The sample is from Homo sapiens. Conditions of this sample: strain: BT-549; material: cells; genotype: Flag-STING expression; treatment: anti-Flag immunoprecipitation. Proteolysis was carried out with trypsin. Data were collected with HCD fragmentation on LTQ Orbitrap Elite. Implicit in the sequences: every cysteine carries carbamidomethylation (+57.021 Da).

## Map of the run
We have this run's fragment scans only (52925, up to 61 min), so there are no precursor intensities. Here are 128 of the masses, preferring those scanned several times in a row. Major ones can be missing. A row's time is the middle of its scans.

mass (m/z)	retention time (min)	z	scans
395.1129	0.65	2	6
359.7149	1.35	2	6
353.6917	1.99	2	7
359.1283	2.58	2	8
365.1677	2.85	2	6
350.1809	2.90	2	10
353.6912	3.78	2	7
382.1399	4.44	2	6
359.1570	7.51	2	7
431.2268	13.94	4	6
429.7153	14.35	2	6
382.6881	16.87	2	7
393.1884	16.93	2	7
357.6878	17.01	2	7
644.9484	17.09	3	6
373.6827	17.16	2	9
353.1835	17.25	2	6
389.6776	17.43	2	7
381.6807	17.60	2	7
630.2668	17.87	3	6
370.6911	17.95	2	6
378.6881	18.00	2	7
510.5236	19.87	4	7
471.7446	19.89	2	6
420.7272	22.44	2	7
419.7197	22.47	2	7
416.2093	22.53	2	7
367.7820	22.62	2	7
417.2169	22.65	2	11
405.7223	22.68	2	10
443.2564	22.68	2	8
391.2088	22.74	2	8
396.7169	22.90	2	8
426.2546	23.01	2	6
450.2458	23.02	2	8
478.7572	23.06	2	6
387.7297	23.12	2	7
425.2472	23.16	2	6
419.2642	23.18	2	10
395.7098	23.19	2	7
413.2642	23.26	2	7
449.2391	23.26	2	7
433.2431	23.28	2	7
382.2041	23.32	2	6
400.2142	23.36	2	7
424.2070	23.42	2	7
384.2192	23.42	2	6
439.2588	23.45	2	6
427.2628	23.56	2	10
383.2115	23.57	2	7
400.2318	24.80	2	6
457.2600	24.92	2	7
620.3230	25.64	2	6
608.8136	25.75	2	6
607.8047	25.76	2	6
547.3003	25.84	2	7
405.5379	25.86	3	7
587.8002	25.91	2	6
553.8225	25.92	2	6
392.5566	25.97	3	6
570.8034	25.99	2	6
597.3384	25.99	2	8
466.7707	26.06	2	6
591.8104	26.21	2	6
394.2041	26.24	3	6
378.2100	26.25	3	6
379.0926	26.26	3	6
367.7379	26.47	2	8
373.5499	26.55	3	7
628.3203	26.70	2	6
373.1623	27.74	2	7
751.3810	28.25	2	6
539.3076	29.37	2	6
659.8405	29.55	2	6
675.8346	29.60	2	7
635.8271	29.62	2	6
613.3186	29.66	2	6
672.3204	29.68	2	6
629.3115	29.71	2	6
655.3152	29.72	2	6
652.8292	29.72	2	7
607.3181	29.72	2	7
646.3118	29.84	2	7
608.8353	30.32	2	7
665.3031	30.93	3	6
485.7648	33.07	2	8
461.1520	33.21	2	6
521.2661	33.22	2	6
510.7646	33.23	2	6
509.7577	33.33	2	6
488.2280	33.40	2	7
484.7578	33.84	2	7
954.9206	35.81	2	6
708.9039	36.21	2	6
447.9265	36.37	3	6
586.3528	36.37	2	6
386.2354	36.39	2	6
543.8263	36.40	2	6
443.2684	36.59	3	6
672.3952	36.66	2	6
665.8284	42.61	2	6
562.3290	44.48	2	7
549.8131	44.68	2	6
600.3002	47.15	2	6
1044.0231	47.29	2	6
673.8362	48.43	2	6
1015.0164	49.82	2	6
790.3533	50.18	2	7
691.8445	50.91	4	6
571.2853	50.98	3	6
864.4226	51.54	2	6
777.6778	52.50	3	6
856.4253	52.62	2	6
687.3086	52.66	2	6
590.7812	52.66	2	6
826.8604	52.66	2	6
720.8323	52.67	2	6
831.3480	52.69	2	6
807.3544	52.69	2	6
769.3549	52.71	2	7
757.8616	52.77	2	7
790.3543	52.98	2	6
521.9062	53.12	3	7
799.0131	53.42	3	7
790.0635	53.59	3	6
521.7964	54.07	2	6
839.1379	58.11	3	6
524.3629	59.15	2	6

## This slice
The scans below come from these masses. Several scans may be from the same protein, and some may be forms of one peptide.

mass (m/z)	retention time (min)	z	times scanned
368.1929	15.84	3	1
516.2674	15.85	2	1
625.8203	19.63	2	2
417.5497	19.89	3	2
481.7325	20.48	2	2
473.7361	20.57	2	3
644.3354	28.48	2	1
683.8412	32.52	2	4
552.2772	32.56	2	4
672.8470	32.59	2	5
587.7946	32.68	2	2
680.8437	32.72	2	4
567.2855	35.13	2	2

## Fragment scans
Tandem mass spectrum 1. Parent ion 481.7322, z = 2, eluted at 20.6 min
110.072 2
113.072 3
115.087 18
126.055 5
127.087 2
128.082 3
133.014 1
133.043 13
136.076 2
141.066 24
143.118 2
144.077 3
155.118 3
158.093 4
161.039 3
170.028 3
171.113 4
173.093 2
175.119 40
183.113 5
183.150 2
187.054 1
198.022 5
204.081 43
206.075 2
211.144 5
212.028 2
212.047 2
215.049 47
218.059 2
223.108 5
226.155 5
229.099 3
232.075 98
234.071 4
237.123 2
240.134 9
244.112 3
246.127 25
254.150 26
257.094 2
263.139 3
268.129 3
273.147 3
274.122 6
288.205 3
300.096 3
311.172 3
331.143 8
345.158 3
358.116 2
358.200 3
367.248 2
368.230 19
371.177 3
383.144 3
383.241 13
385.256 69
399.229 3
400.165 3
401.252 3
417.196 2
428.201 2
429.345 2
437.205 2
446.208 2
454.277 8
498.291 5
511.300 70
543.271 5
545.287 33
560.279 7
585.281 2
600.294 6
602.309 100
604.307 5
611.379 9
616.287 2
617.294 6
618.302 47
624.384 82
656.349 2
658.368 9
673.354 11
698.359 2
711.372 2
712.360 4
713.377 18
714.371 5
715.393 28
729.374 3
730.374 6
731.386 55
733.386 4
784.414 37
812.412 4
Peak assignments: none
Ranking: none found

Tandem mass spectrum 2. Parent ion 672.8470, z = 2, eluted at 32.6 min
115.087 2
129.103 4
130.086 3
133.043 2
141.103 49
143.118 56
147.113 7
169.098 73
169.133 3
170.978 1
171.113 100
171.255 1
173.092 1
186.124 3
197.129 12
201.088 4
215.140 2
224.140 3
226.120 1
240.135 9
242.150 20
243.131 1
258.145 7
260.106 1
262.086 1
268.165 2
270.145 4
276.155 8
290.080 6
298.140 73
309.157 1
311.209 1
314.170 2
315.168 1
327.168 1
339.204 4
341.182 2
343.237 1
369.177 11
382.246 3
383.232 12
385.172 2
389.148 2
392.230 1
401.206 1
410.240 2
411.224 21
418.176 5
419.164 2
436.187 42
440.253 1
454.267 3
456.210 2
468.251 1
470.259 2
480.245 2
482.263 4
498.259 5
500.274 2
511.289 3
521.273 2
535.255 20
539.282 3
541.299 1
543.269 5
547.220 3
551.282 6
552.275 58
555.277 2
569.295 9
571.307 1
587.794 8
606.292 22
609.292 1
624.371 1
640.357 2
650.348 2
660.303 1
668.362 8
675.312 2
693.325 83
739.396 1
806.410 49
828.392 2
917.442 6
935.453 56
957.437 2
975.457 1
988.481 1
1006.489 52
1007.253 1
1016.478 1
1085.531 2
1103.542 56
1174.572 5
Peak assignments:
ion	m/z
y1 +K	147.11
y2 +E	276.16
y3 +C	436.19
y4 +V	535.26
y5 +A	606.29
y6 +S	693.33
y7 +I	806.41
y8 +E	935.45
y9 +A	1006.49
y10 +P	1103.54
y10(2+)	552.28
y11 +A	1174.57
y11(2+)	587.79
b2 +GL	171.11
b3 +A	242.15
b4 +P	339.20
b5 +A	410.24
b6 +E	539.28
b8 +IS	739.40
y1-H2O	129.10
y1-NH3	130.09
y2-H2O	258.15
y3-H2O	418.18
y3-NH3	419.16
y6-H2O	675.31
y8-H2O	917.44
y9-H2O	988.48
y10-H2O	1085.53
y10-H2O(2+)	543.27
b3-H2O	224.14
b5-H2O	392.23
b6-H2O	521.27
a2	143.12
a4	311.21
a5	382.25
a6	511.29
int AP-CO	141.10
int AP	169.10
int AE-CO	173.09
int AE	201.09
int APA	240.14
int VC	260.11
int CE-CO	262.09
int CE	290.08
int PAE	298.14
int AEI	314.17
int APAE	369.18
int VCE	389.15
int AEIS	401.21
int PAEI	411.22
int PAEIS	498.26
int PAEISA	569.30
Imm-C(cam)	133.04
Ranking:
  GLAPAEISAVCEK - 0.99

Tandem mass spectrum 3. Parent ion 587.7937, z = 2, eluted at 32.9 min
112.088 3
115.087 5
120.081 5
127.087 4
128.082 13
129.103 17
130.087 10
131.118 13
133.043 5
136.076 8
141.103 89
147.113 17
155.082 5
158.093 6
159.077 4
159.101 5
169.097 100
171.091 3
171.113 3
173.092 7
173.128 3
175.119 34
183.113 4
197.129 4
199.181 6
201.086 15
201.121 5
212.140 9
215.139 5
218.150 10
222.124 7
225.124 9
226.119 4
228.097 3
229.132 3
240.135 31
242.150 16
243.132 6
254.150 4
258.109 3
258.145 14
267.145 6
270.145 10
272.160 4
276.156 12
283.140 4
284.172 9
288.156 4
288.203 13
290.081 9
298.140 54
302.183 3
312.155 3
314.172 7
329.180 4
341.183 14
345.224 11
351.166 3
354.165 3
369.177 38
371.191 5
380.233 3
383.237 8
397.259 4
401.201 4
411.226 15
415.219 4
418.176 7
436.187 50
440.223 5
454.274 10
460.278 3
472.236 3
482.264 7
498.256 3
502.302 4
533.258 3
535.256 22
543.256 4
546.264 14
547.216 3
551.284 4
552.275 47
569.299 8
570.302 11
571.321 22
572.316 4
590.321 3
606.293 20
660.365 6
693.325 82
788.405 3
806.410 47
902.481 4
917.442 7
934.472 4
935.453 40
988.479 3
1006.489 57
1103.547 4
Against scan 2, the neutral mass is about 170.11 Da lighter. Recurring here: scan 2's y4, y5, y6, y7, y8, y9, y10 and y10(2+). Moved by the same mass: scan 2's b4 to 169.10 (b2 here), b5 to 240.14 (b3 here), b6 to 369.18 (b4 here), b8 to 569.30 (b6 here).
Peak assignments:
ion	m/z
y1 +K	147.11
y2 +E	276.16
y3 +C	436.19
y4 +V	535.26
y5 +A	606.29
y6 +S	693.33
y7 +I	806.41
y8 +E	935.45
y9 +A	1006.49
y10 +P	1103.55
y10(2+)	552.28
b2 +AP	169.10
b3 +A	240.14
b4 +E	369.18
b5 +I	482.26
b6 +S	569.30
y1-H2O	129.10
y1-NH3	130.09
y2-H2O	258.15
y3-H2O	418.18
y7-H2O	788.41
y8-H2O	917.44
y9-H2O	988.48
b3-H2O	222.12
b4-H2O	351.17
b6-H2O	551.28
a2	141.10
a3	212.14
a4	341.18
int SA	159.08
int AV	171.11
int AE-CO	173.09
int AE	201.09
int ISA-H2O	254.15
int ISA	272.16
int CE	290.08
int PAE	298.14
int AEI	314.17
int AEIS	401.20
int PAEI	411.23
int PAEIS	498.26
Imm-C(cam)	133.04
Ranking:
  APAEISAVCEK - 0.99

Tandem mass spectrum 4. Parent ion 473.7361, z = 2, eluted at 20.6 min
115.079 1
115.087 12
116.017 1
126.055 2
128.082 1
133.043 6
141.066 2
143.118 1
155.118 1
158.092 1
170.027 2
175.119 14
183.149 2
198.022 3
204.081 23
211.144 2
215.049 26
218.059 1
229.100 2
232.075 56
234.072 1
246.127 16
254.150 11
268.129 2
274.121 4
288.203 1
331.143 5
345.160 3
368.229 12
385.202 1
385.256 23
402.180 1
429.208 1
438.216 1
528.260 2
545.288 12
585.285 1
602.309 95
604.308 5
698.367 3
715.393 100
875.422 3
Peak assignments:
ion	m/z
y1 +R	175.12
y2 +L	288.20
y3 +P	385.26
y4 +C	545.29
y5 +G	602.31
y6 +L	715.39
y7 +C	875.42
y7(2+)	438.22
b2 +AC	232.08
b3 +L	345.16
b4 +G	402.18
y1-NH3	158.09
y3-NH3	368.23
y4-NH3	528.26
y5-NH3	585.29
y6-NH3	698.37
a2	204.08
int PL-CO	183.15
int PL	211.14
int GC	218.06
int CL-CO	246.13
int CL	274.12
int CLG	331.14
Imm-C(cam)	133.04
Ranking:
  ACLGCPLR - 0.99

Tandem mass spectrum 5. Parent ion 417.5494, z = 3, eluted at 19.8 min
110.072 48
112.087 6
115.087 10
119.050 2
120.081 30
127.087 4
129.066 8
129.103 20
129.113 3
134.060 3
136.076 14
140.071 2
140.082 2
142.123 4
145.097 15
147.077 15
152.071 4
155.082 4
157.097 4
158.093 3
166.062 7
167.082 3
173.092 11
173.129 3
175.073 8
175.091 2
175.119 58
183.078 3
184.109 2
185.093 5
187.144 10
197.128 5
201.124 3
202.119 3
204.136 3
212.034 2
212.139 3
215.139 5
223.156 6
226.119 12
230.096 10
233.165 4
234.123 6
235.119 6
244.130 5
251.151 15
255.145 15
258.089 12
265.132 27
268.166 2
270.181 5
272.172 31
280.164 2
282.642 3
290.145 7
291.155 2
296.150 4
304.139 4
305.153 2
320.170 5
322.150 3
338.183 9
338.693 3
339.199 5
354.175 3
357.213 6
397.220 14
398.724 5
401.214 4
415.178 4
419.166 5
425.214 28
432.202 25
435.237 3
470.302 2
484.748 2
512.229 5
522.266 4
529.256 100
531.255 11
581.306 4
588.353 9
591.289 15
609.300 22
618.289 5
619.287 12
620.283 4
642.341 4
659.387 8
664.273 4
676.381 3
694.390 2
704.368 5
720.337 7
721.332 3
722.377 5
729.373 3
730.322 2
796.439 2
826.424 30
Peak assignments:
ion	m/z
y1 +R	175.12
y2 +P	272.17
y3 +C	432.20
y4 +P	529.26
y4(2+)	265.13
y5 +I	642.34
y6 +S	729.37
y7 +P	826.42
b2 +SS	175.07
b4 +LH	425.21
b5 +P	522.27
b6 +S	609.30
b6(2+)	305.15
b7 +I	722.38
y1-NH3	158.09
y2-NH3	255.15
y3-NH3	415.18
y4-NH3	512.23
b6-H2O	591.29
b6-H2O(2+)	296.15
b7-H2O	704.37
b8-H2O(2+)	401.21
a2	147.08
a4	397.22
a6	581.31
a7	694.39
int PS-CO	157.10
int PS-H2O	167.08
int SL-CO	173.13
int PS	185.09
int SL	201.12
int LH-CO	223.16
int PC-CO	230.10
int HP	235.12
int LH	251.15
int PC	258.09
int HPS-H2O	304.14
int SLH-H2O	320.17
int HPS	322.15
int SLH	338.18
int SLHP	435.24
Imm-H	110.07
Imm-R-NH3	112.09
Imm-R	129.11
Ranking:
  SSLHPSIPCPR - 0.99

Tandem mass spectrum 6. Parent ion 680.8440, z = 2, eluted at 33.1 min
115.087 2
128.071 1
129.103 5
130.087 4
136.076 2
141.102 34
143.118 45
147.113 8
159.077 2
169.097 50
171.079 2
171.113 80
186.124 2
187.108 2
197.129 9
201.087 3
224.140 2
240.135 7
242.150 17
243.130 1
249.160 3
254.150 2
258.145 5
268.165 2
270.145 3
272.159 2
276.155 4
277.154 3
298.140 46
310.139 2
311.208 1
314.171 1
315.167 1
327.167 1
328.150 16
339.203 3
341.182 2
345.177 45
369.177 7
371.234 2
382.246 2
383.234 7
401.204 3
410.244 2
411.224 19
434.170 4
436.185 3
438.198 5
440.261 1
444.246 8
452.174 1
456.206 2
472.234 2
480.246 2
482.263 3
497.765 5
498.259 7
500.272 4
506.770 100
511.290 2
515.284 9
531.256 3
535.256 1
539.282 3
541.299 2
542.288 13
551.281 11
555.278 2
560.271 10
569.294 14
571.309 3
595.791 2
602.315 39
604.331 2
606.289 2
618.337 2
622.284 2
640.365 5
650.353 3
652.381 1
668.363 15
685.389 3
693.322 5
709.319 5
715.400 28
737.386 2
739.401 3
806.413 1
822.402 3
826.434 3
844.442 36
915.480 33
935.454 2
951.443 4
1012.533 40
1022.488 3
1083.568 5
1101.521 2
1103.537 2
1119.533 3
Peak assignments: none
Ranking: no reliable match

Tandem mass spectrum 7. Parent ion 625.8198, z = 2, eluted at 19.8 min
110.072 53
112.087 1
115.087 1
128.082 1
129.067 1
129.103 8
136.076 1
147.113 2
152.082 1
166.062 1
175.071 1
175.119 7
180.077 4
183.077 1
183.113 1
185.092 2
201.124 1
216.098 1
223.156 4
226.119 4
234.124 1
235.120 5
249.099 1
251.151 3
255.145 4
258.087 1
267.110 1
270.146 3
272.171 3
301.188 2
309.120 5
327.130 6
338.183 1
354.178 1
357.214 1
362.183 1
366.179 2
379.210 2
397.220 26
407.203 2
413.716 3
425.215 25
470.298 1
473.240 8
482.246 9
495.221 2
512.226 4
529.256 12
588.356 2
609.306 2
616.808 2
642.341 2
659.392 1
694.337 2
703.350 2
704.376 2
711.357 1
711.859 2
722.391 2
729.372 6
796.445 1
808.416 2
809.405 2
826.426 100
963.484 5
The same neutral mass as scan 5, in a different charge state and at about the same time. Shared peaks include that scan's b6, b7, y1, y2, y4, y5, y6 and y7.
Peak assignments:
ion	m/z
y1 +R	175.12
y2 +P	272.17
y4 +PC	529.26
y5 +I	642.34
y6 +S	729.37
y7 +P	826.43
y7(2+)	413.72
y8 +H	963.48
y8(2+)	482.25
b2 +SS	175.07
b4 +LH	425.22
b6 +PS	609.31
b7 +I	722.39
y2-NH3	255.15
y4-NH3	512.23
y6-H2O	711.36
y7-H2O	808.42
y7-NH3	809.41
y8-H2O(2+)	473.24
b3-H2O	270.15
b4-H2O	407.20
b7-H2O	704.38
a4	397.22
int SL-H2O	183.11
int PS	185.09
int SL	201.12
int LH-CO	223.16
int HP	235.12
int LH	251.15
int SLH	338.18
Imm-H	110.07
Imm-R-NH3	112.09
Ranking:
  SSLHPSIPCPR - 0.99

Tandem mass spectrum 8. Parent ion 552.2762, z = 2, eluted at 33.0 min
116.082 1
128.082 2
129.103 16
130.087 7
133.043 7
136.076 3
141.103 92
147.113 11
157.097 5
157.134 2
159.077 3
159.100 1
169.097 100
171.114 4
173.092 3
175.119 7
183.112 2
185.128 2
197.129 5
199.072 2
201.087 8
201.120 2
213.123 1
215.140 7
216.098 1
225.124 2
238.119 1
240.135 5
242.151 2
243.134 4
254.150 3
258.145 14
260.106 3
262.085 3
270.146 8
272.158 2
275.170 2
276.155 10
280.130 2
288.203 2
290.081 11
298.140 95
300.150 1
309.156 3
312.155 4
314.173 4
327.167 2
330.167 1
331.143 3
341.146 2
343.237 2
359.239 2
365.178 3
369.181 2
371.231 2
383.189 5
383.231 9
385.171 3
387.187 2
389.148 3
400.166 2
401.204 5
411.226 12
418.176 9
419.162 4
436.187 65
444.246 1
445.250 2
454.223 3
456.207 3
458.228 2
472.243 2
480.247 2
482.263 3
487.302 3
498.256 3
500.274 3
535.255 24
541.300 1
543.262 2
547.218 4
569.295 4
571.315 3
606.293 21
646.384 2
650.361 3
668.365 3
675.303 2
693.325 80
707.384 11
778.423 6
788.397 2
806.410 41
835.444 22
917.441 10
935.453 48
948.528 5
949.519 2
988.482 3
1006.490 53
Compared with scan 3, this peptide measures about 71.03 Da lighter. The peaks in common include that scan's y2, y3, y4, y5, y6, y7, y8 and y9. Moved by the same mass: scan 3's b3 to 169.10 (b2 here), b4 to 298.14 (b3 here), b5 to 411.23 (b4 here), b6 to 498.26 (b5 here).
Peak assignments:
ion	m/z
y1 +K	147.11
y2 +E	276.16
y3 +C	436.19
y4 +V	535.26
y5 +A	606.29
y6 +S	693.33
y7 +I	806.41
y8 +E	935.45
y9 +A	1006.49
b2 +PA	169.10
b3 +E	298.14
b4 +I	411.23
b5 +S	498.26
b6 +A	569.30
b7 +V	668.37
y1-H2O	129.10
y1-NH3	130.09
y2-H2O	258.15
y3-H2O	418.18
y3-NH3	419.16
y7-H2O	788.40
y8-H2O	917.44
y9-H2O	988.48
b3-H2O	280.13
b5-H2O	480.25
a2	141.10
a3	270.15
a4	383.23
a6	541.30
int SA	159.08
int AV	171.11
int AE-CO	173.09
int AE	201.09
int EI-CO	215.14
int EI-H2O	225.12
int EI	243.13
int VC	260.11
int CE-CO	262.09
int CE	290.08
int EIS-H2O	312.16
int AEI	314.17
int EIS	330.17
int AVC	331.14
int ISAV	371.23
int VCE	389.15
int AEIS	401.20
Imm-C(cam)	133.04
Ranking:
  PAEISAVCEK - 0.99

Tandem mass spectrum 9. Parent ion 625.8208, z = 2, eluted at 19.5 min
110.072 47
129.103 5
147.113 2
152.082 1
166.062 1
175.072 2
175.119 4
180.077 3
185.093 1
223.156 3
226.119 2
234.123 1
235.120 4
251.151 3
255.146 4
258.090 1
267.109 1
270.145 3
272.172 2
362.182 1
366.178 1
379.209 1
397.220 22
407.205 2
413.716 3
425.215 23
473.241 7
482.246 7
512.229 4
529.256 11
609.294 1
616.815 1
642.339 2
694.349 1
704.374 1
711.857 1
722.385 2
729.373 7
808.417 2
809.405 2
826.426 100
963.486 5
The same neutral mass as scan 5, in a different charge state and at about the same time. The peaks in common include scan 5's b6, b7, y1, y2, y4, y5, y6 and y7.
Peak assignments:
ion	m/z
y1 +R	175.12
y2 +P	272.17
y4 +PC	529.26
y5 +I	642.34
y6 +S	729.37
y7 +P	826.43
y7(2+)	413.72
y8 +H	963.49
y8(2+)	482.25
b2 +SS	175.07
b4 +LH	425.22
b6 +PS	609.29
b7 +I	722.39
y2-NH3	255.15
y4-NH3	512.23
y7-H2O	808.42
y7-NH3	809.41
y8-H2O(2+)	473.24
b3-H2O	270.15
b4-H2O	407.21
b7-H2O	704.37
a4	397.22
precursor-H2O(2+)	616.82
int PS	185.09
int LH-CO	223.16
int HP	235.12
int LH	251.15
int PC	258.09
Imm-H	110.07
Ranking:
  SSLHPSIPCPR - 0.99

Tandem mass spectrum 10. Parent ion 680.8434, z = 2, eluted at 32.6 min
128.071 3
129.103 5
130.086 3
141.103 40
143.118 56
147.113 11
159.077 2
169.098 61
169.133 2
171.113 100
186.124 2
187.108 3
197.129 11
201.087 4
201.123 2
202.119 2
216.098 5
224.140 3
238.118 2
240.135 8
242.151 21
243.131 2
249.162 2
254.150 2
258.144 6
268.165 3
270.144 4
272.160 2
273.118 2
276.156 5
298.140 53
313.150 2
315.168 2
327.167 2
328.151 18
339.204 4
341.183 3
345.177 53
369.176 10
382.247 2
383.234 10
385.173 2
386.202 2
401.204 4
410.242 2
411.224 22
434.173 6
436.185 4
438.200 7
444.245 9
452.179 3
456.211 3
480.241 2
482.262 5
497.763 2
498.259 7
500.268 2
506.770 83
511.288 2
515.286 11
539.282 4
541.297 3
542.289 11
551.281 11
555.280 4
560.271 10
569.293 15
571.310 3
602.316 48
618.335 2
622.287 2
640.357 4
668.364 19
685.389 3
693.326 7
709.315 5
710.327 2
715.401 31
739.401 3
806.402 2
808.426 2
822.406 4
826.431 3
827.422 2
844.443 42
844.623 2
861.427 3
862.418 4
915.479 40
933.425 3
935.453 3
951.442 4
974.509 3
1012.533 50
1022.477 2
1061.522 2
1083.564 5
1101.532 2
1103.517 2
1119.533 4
Peak assignments: none
Ranking: no peptide assigned

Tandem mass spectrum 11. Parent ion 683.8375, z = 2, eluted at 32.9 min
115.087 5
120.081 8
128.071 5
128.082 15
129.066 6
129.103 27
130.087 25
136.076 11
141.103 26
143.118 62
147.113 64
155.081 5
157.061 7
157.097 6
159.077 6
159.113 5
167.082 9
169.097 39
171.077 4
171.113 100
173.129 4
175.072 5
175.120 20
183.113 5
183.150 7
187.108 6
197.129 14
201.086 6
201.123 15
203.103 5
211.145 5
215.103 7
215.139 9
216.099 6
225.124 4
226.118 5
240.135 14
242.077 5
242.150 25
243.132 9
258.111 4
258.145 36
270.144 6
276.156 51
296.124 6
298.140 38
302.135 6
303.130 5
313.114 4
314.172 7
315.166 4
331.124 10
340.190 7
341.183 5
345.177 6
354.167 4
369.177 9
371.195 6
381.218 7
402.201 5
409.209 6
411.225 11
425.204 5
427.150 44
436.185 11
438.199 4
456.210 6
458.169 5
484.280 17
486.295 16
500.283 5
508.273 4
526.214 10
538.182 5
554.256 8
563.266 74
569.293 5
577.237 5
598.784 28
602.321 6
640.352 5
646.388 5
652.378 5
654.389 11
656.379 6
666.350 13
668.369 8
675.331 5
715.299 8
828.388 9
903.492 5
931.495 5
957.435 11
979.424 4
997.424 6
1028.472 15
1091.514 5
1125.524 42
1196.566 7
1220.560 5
Peak assignments: none
Ranking: no confident match

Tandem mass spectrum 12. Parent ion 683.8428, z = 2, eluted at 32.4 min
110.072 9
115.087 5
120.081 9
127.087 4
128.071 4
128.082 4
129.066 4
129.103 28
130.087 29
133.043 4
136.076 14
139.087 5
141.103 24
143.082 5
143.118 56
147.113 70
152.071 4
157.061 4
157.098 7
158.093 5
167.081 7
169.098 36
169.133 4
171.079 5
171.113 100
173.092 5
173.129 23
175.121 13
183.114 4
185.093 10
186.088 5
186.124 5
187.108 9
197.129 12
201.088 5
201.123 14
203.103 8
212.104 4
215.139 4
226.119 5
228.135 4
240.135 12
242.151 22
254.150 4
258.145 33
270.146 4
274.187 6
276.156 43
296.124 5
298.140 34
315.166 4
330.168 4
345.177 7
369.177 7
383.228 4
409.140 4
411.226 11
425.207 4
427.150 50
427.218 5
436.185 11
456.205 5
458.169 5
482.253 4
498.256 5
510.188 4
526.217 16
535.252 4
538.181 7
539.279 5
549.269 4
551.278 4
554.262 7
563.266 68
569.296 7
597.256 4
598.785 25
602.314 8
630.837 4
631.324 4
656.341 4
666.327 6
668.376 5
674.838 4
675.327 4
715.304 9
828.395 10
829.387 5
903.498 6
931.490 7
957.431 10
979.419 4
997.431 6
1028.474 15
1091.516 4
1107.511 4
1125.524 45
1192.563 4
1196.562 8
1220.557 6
Peak assignments: none
Ranking: unidentified

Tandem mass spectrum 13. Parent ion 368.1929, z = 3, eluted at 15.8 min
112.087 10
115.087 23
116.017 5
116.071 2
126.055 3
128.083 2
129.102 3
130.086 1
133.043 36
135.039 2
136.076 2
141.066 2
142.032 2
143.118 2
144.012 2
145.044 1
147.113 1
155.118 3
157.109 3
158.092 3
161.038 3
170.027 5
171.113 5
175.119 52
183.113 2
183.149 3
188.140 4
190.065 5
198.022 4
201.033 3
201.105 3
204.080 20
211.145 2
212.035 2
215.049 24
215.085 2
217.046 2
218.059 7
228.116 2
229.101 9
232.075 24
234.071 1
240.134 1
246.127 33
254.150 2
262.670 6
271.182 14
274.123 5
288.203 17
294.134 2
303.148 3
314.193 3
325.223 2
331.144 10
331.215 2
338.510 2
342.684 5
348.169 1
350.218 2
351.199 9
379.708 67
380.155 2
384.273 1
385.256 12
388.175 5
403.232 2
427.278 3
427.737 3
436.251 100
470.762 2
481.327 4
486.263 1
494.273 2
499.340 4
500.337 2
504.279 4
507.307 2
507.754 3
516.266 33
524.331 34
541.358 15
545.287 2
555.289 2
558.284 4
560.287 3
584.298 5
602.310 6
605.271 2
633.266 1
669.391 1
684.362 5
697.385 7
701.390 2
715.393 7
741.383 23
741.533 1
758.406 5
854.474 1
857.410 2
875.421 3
Compared with scan 4, the neutral mass is about 156.10 Da heavier. Recurring here: that scan's b2 and y1. Shifted by that mass, divided by the ion's charge: that scan's y3 to 541.36 (y4 here), y4 to 701.39 (y5 here), y5 to 758.41 (y6 here), y7(2+) to 516.27 (y8(2+) here).
Peak assignments:
ion	m/z
y1 +R	175.12
y4 +PLR	541.36
y4(2+)	271.18
y5 +C	701.39
y5(2+)	351.20
y6 +G	758.41
y6(2+)	379.71
y7(2+) +L	436.25
y8(2+) +C	516.27
b2 +AC	232.08
y1-H2O	157.11
y1-NH3	158.09
y2-NH3	314.19
y3-NH3	427.28
y4-NH3	524.33
y4-NH3(2+)	262.67
y5-NH3	684.36
y5-NH3(2+)	342.68
y6-NH3	741.38
y7-NH3	854.47
y7-NH3(2+)	427.74
y8-NH3(2+)	507.75
a2	204.08
int LG-CO	143.12
int LG	171.11
int PL-CO	183.15
int GC-CO	190.07
int PL	211.15
int GC	218.06
int CL-CO	246.13
int CL	274.12
int CLG	331.14
Imm-R-NH3	112.09
Imm-C(cam)	133.04
Ranking:
  ACLGCPLRR - 0.99

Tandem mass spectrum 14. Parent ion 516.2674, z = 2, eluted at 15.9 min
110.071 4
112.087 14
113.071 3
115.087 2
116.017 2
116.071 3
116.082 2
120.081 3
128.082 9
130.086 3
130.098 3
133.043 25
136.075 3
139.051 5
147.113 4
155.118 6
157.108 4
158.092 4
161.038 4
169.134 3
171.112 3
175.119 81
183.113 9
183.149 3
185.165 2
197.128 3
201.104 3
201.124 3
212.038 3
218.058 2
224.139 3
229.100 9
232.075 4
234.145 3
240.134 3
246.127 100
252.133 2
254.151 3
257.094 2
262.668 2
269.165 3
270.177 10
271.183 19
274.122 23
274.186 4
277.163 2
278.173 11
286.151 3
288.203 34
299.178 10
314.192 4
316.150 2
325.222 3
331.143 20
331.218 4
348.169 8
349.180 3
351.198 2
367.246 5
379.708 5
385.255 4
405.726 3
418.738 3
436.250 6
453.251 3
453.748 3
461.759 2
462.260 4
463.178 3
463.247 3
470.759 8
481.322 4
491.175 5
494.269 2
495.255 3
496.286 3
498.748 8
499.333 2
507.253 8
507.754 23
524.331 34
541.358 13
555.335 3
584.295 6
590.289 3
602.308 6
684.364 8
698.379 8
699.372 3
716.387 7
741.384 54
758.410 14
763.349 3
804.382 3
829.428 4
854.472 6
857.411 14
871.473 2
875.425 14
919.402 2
Compared with scan 13, the neutral mass is about 71.04 Da lighter. Shared peaks include scan 13's y1, y4, y4(2+), y5(2+), y6, y6(2+) and y7(2+).
Peak assignments:
ion	m/z
y1 +R	175.12
y2 +R	331.22
y4 +PL	541.36
y4(2+)	271.18
y5(2+) +C	351.20
y6 +G	758.41
y6(2+)	379.71
y7(2+) +L	436.25
b2 +CL	274.12
b3 +G	331.14
b4 +C	491.18
b7 +PLR	857.41
y1-H2O	157.11
y1-NH3	158.09
y2-NH3	314.19
y4-NH3	524.33
y4-NH3(2+)	262.67
y5-NH3	684.36
y6-NH3	741.38
y7-NH3	854.47
a1	133.04
a2	246.13
a4	463.18
precursor-NH3(2+)	507.75
int LG	171.11
int GC	218.06
int PLR	367.25
Imm-R-NH3	112.09
Ranking:
  CLGCPLRR - 0.99

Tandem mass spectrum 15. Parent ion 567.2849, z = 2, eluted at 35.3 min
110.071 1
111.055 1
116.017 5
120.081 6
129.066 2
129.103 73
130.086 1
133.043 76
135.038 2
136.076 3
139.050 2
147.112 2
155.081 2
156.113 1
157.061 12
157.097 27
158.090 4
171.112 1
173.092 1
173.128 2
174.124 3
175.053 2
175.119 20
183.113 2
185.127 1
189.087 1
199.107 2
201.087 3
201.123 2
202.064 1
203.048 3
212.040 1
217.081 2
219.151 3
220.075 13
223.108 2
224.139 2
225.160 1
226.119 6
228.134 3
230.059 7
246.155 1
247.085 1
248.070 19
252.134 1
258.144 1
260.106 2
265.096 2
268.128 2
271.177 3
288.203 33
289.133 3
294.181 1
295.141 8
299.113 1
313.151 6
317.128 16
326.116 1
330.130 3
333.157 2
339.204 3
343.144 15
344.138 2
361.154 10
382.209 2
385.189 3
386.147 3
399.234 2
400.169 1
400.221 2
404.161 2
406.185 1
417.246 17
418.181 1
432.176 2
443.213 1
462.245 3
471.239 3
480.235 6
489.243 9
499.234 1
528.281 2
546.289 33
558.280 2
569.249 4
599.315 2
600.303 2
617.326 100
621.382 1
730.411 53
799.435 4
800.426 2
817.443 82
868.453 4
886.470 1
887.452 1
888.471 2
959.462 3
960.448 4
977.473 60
Peak assignments:
ion	m/z
y1 +R	175.12
y2 +L	288.20
y3 +E	417.25
y4 +E	546.29
y5 +A	617.33
y6 +L	730.41
y7 +S	817.44
y8 +C	977.47
y8(2+)	489.24
b2 +GV	157.10
b3 +C	317.13
b4 +S	404.16
y1-NH3	158.09
y2-NH3	271.18
y3-H2O	399.23
y3-NH3	400.22
y4-H2O	528.28
y5-H2O	599.32
y5-NH3	600.30
y7-H2O	799.44
y8-NH3	960.45
y8-H2O(2+)	480.24
b4-H2O	386.15
b5-H2O	499.23
a2	129.10
a3	289.13
precursor-H2O(2+)	558.28
int AE-CO	173.09
int SL-CO	173.13
int SL-H2O	183.11
int LA	185.13
int AE	201.09
int SL	201.12
int CS-CO	220.08
int CS-H2O	230.06
int CS	248.07
int VC	260.11
int AEE	330.13
int CSL-H2O	343.14
int CSL	361.15
int LAEE	443.21
Imm-C(cam)	133.04
Ranking:
  GVCSLAEELR - 0.99

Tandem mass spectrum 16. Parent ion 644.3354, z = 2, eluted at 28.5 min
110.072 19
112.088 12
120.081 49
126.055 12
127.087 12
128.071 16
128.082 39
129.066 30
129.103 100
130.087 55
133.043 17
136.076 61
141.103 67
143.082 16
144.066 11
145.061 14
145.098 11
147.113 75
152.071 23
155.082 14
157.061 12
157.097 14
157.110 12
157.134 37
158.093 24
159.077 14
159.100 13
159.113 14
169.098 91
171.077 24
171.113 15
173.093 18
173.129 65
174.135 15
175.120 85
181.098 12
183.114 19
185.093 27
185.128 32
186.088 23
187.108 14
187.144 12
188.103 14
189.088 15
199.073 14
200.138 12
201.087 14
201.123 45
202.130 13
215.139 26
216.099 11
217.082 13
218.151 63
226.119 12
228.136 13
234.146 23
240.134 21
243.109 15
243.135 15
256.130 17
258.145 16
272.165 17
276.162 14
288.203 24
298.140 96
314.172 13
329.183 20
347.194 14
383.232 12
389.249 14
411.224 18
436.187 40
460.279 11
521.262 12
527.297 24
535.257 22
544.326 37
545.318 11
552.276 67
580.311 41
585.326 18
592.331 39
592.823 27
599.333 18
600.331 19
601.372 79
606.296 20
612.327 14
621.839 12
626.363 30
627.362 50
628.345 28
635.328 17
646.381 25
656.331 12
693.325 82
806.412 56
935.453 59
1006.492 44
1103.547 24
Against scan 2, the neutral mass is about 57.02 Da lighter. The peaks in common include that scan's y4, y5, y6, y7, y8, y9, y10 and y10(2+). Shifted by that mass: scan 2's b3 to 185.13 (b2 here).
Peak assignments:
ion	m/z
y1 +K	147.11
y3 +CE	436.19
y4 +V	535.26
y5 +A	606.30
y6 +S	693.33
y7 +I	806.41
y8 +E	935.45
y9 +A	1006.49
y10 +P	1103.55
y10(2+)	552.28
b2 +LA	185.13
y1-H2O	129.10
y1-NH3	130.09
y2-H2O	258.15
a2	157.13
precursor-H2O(2+)	635.33
int APA	240.13
int PAE	298.14
int AEI	314.17
int PAEI	411.22
Imm-C(cam)	133.04
Ranking:
  LAPAEISAVCEK - 0.99

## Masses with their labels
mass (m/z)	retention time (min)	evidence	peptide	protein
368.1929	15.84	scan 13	ACLGCPLRR	STING1
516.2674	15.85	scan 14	CLGCPLRR	STING1
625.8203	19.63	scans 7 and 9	SSLHPSIPCPR	STING1
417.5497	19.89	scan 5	SSLHPSIPCPR	STING1
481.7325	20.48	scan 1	no label	-
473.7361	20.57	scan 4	ACLGCPLR	STING1
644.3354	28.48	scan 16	LAPAEISAVCEK	STING1
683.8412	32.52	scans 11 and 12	no label	-
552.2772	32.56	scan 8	PAEISAVCEK	STING1
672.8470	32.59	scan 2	GLAPAEISAVCEK	STING1
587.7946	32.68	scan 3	APAEISAVCEK	STING1
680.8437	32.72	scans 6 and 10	no label	-
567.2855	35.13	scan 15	GVCSLAEELR	STING1

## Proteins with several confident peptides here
- Scans 2, 3, 4, 5, 7, 8, 9, 13, 14, 15 and 16: 9 peptides of Stimulator of interferon genes protein (STING1, Q86WV6). These scans cover residues 4-14, 62-71, 87-95 and 138-150 of its 379 residues.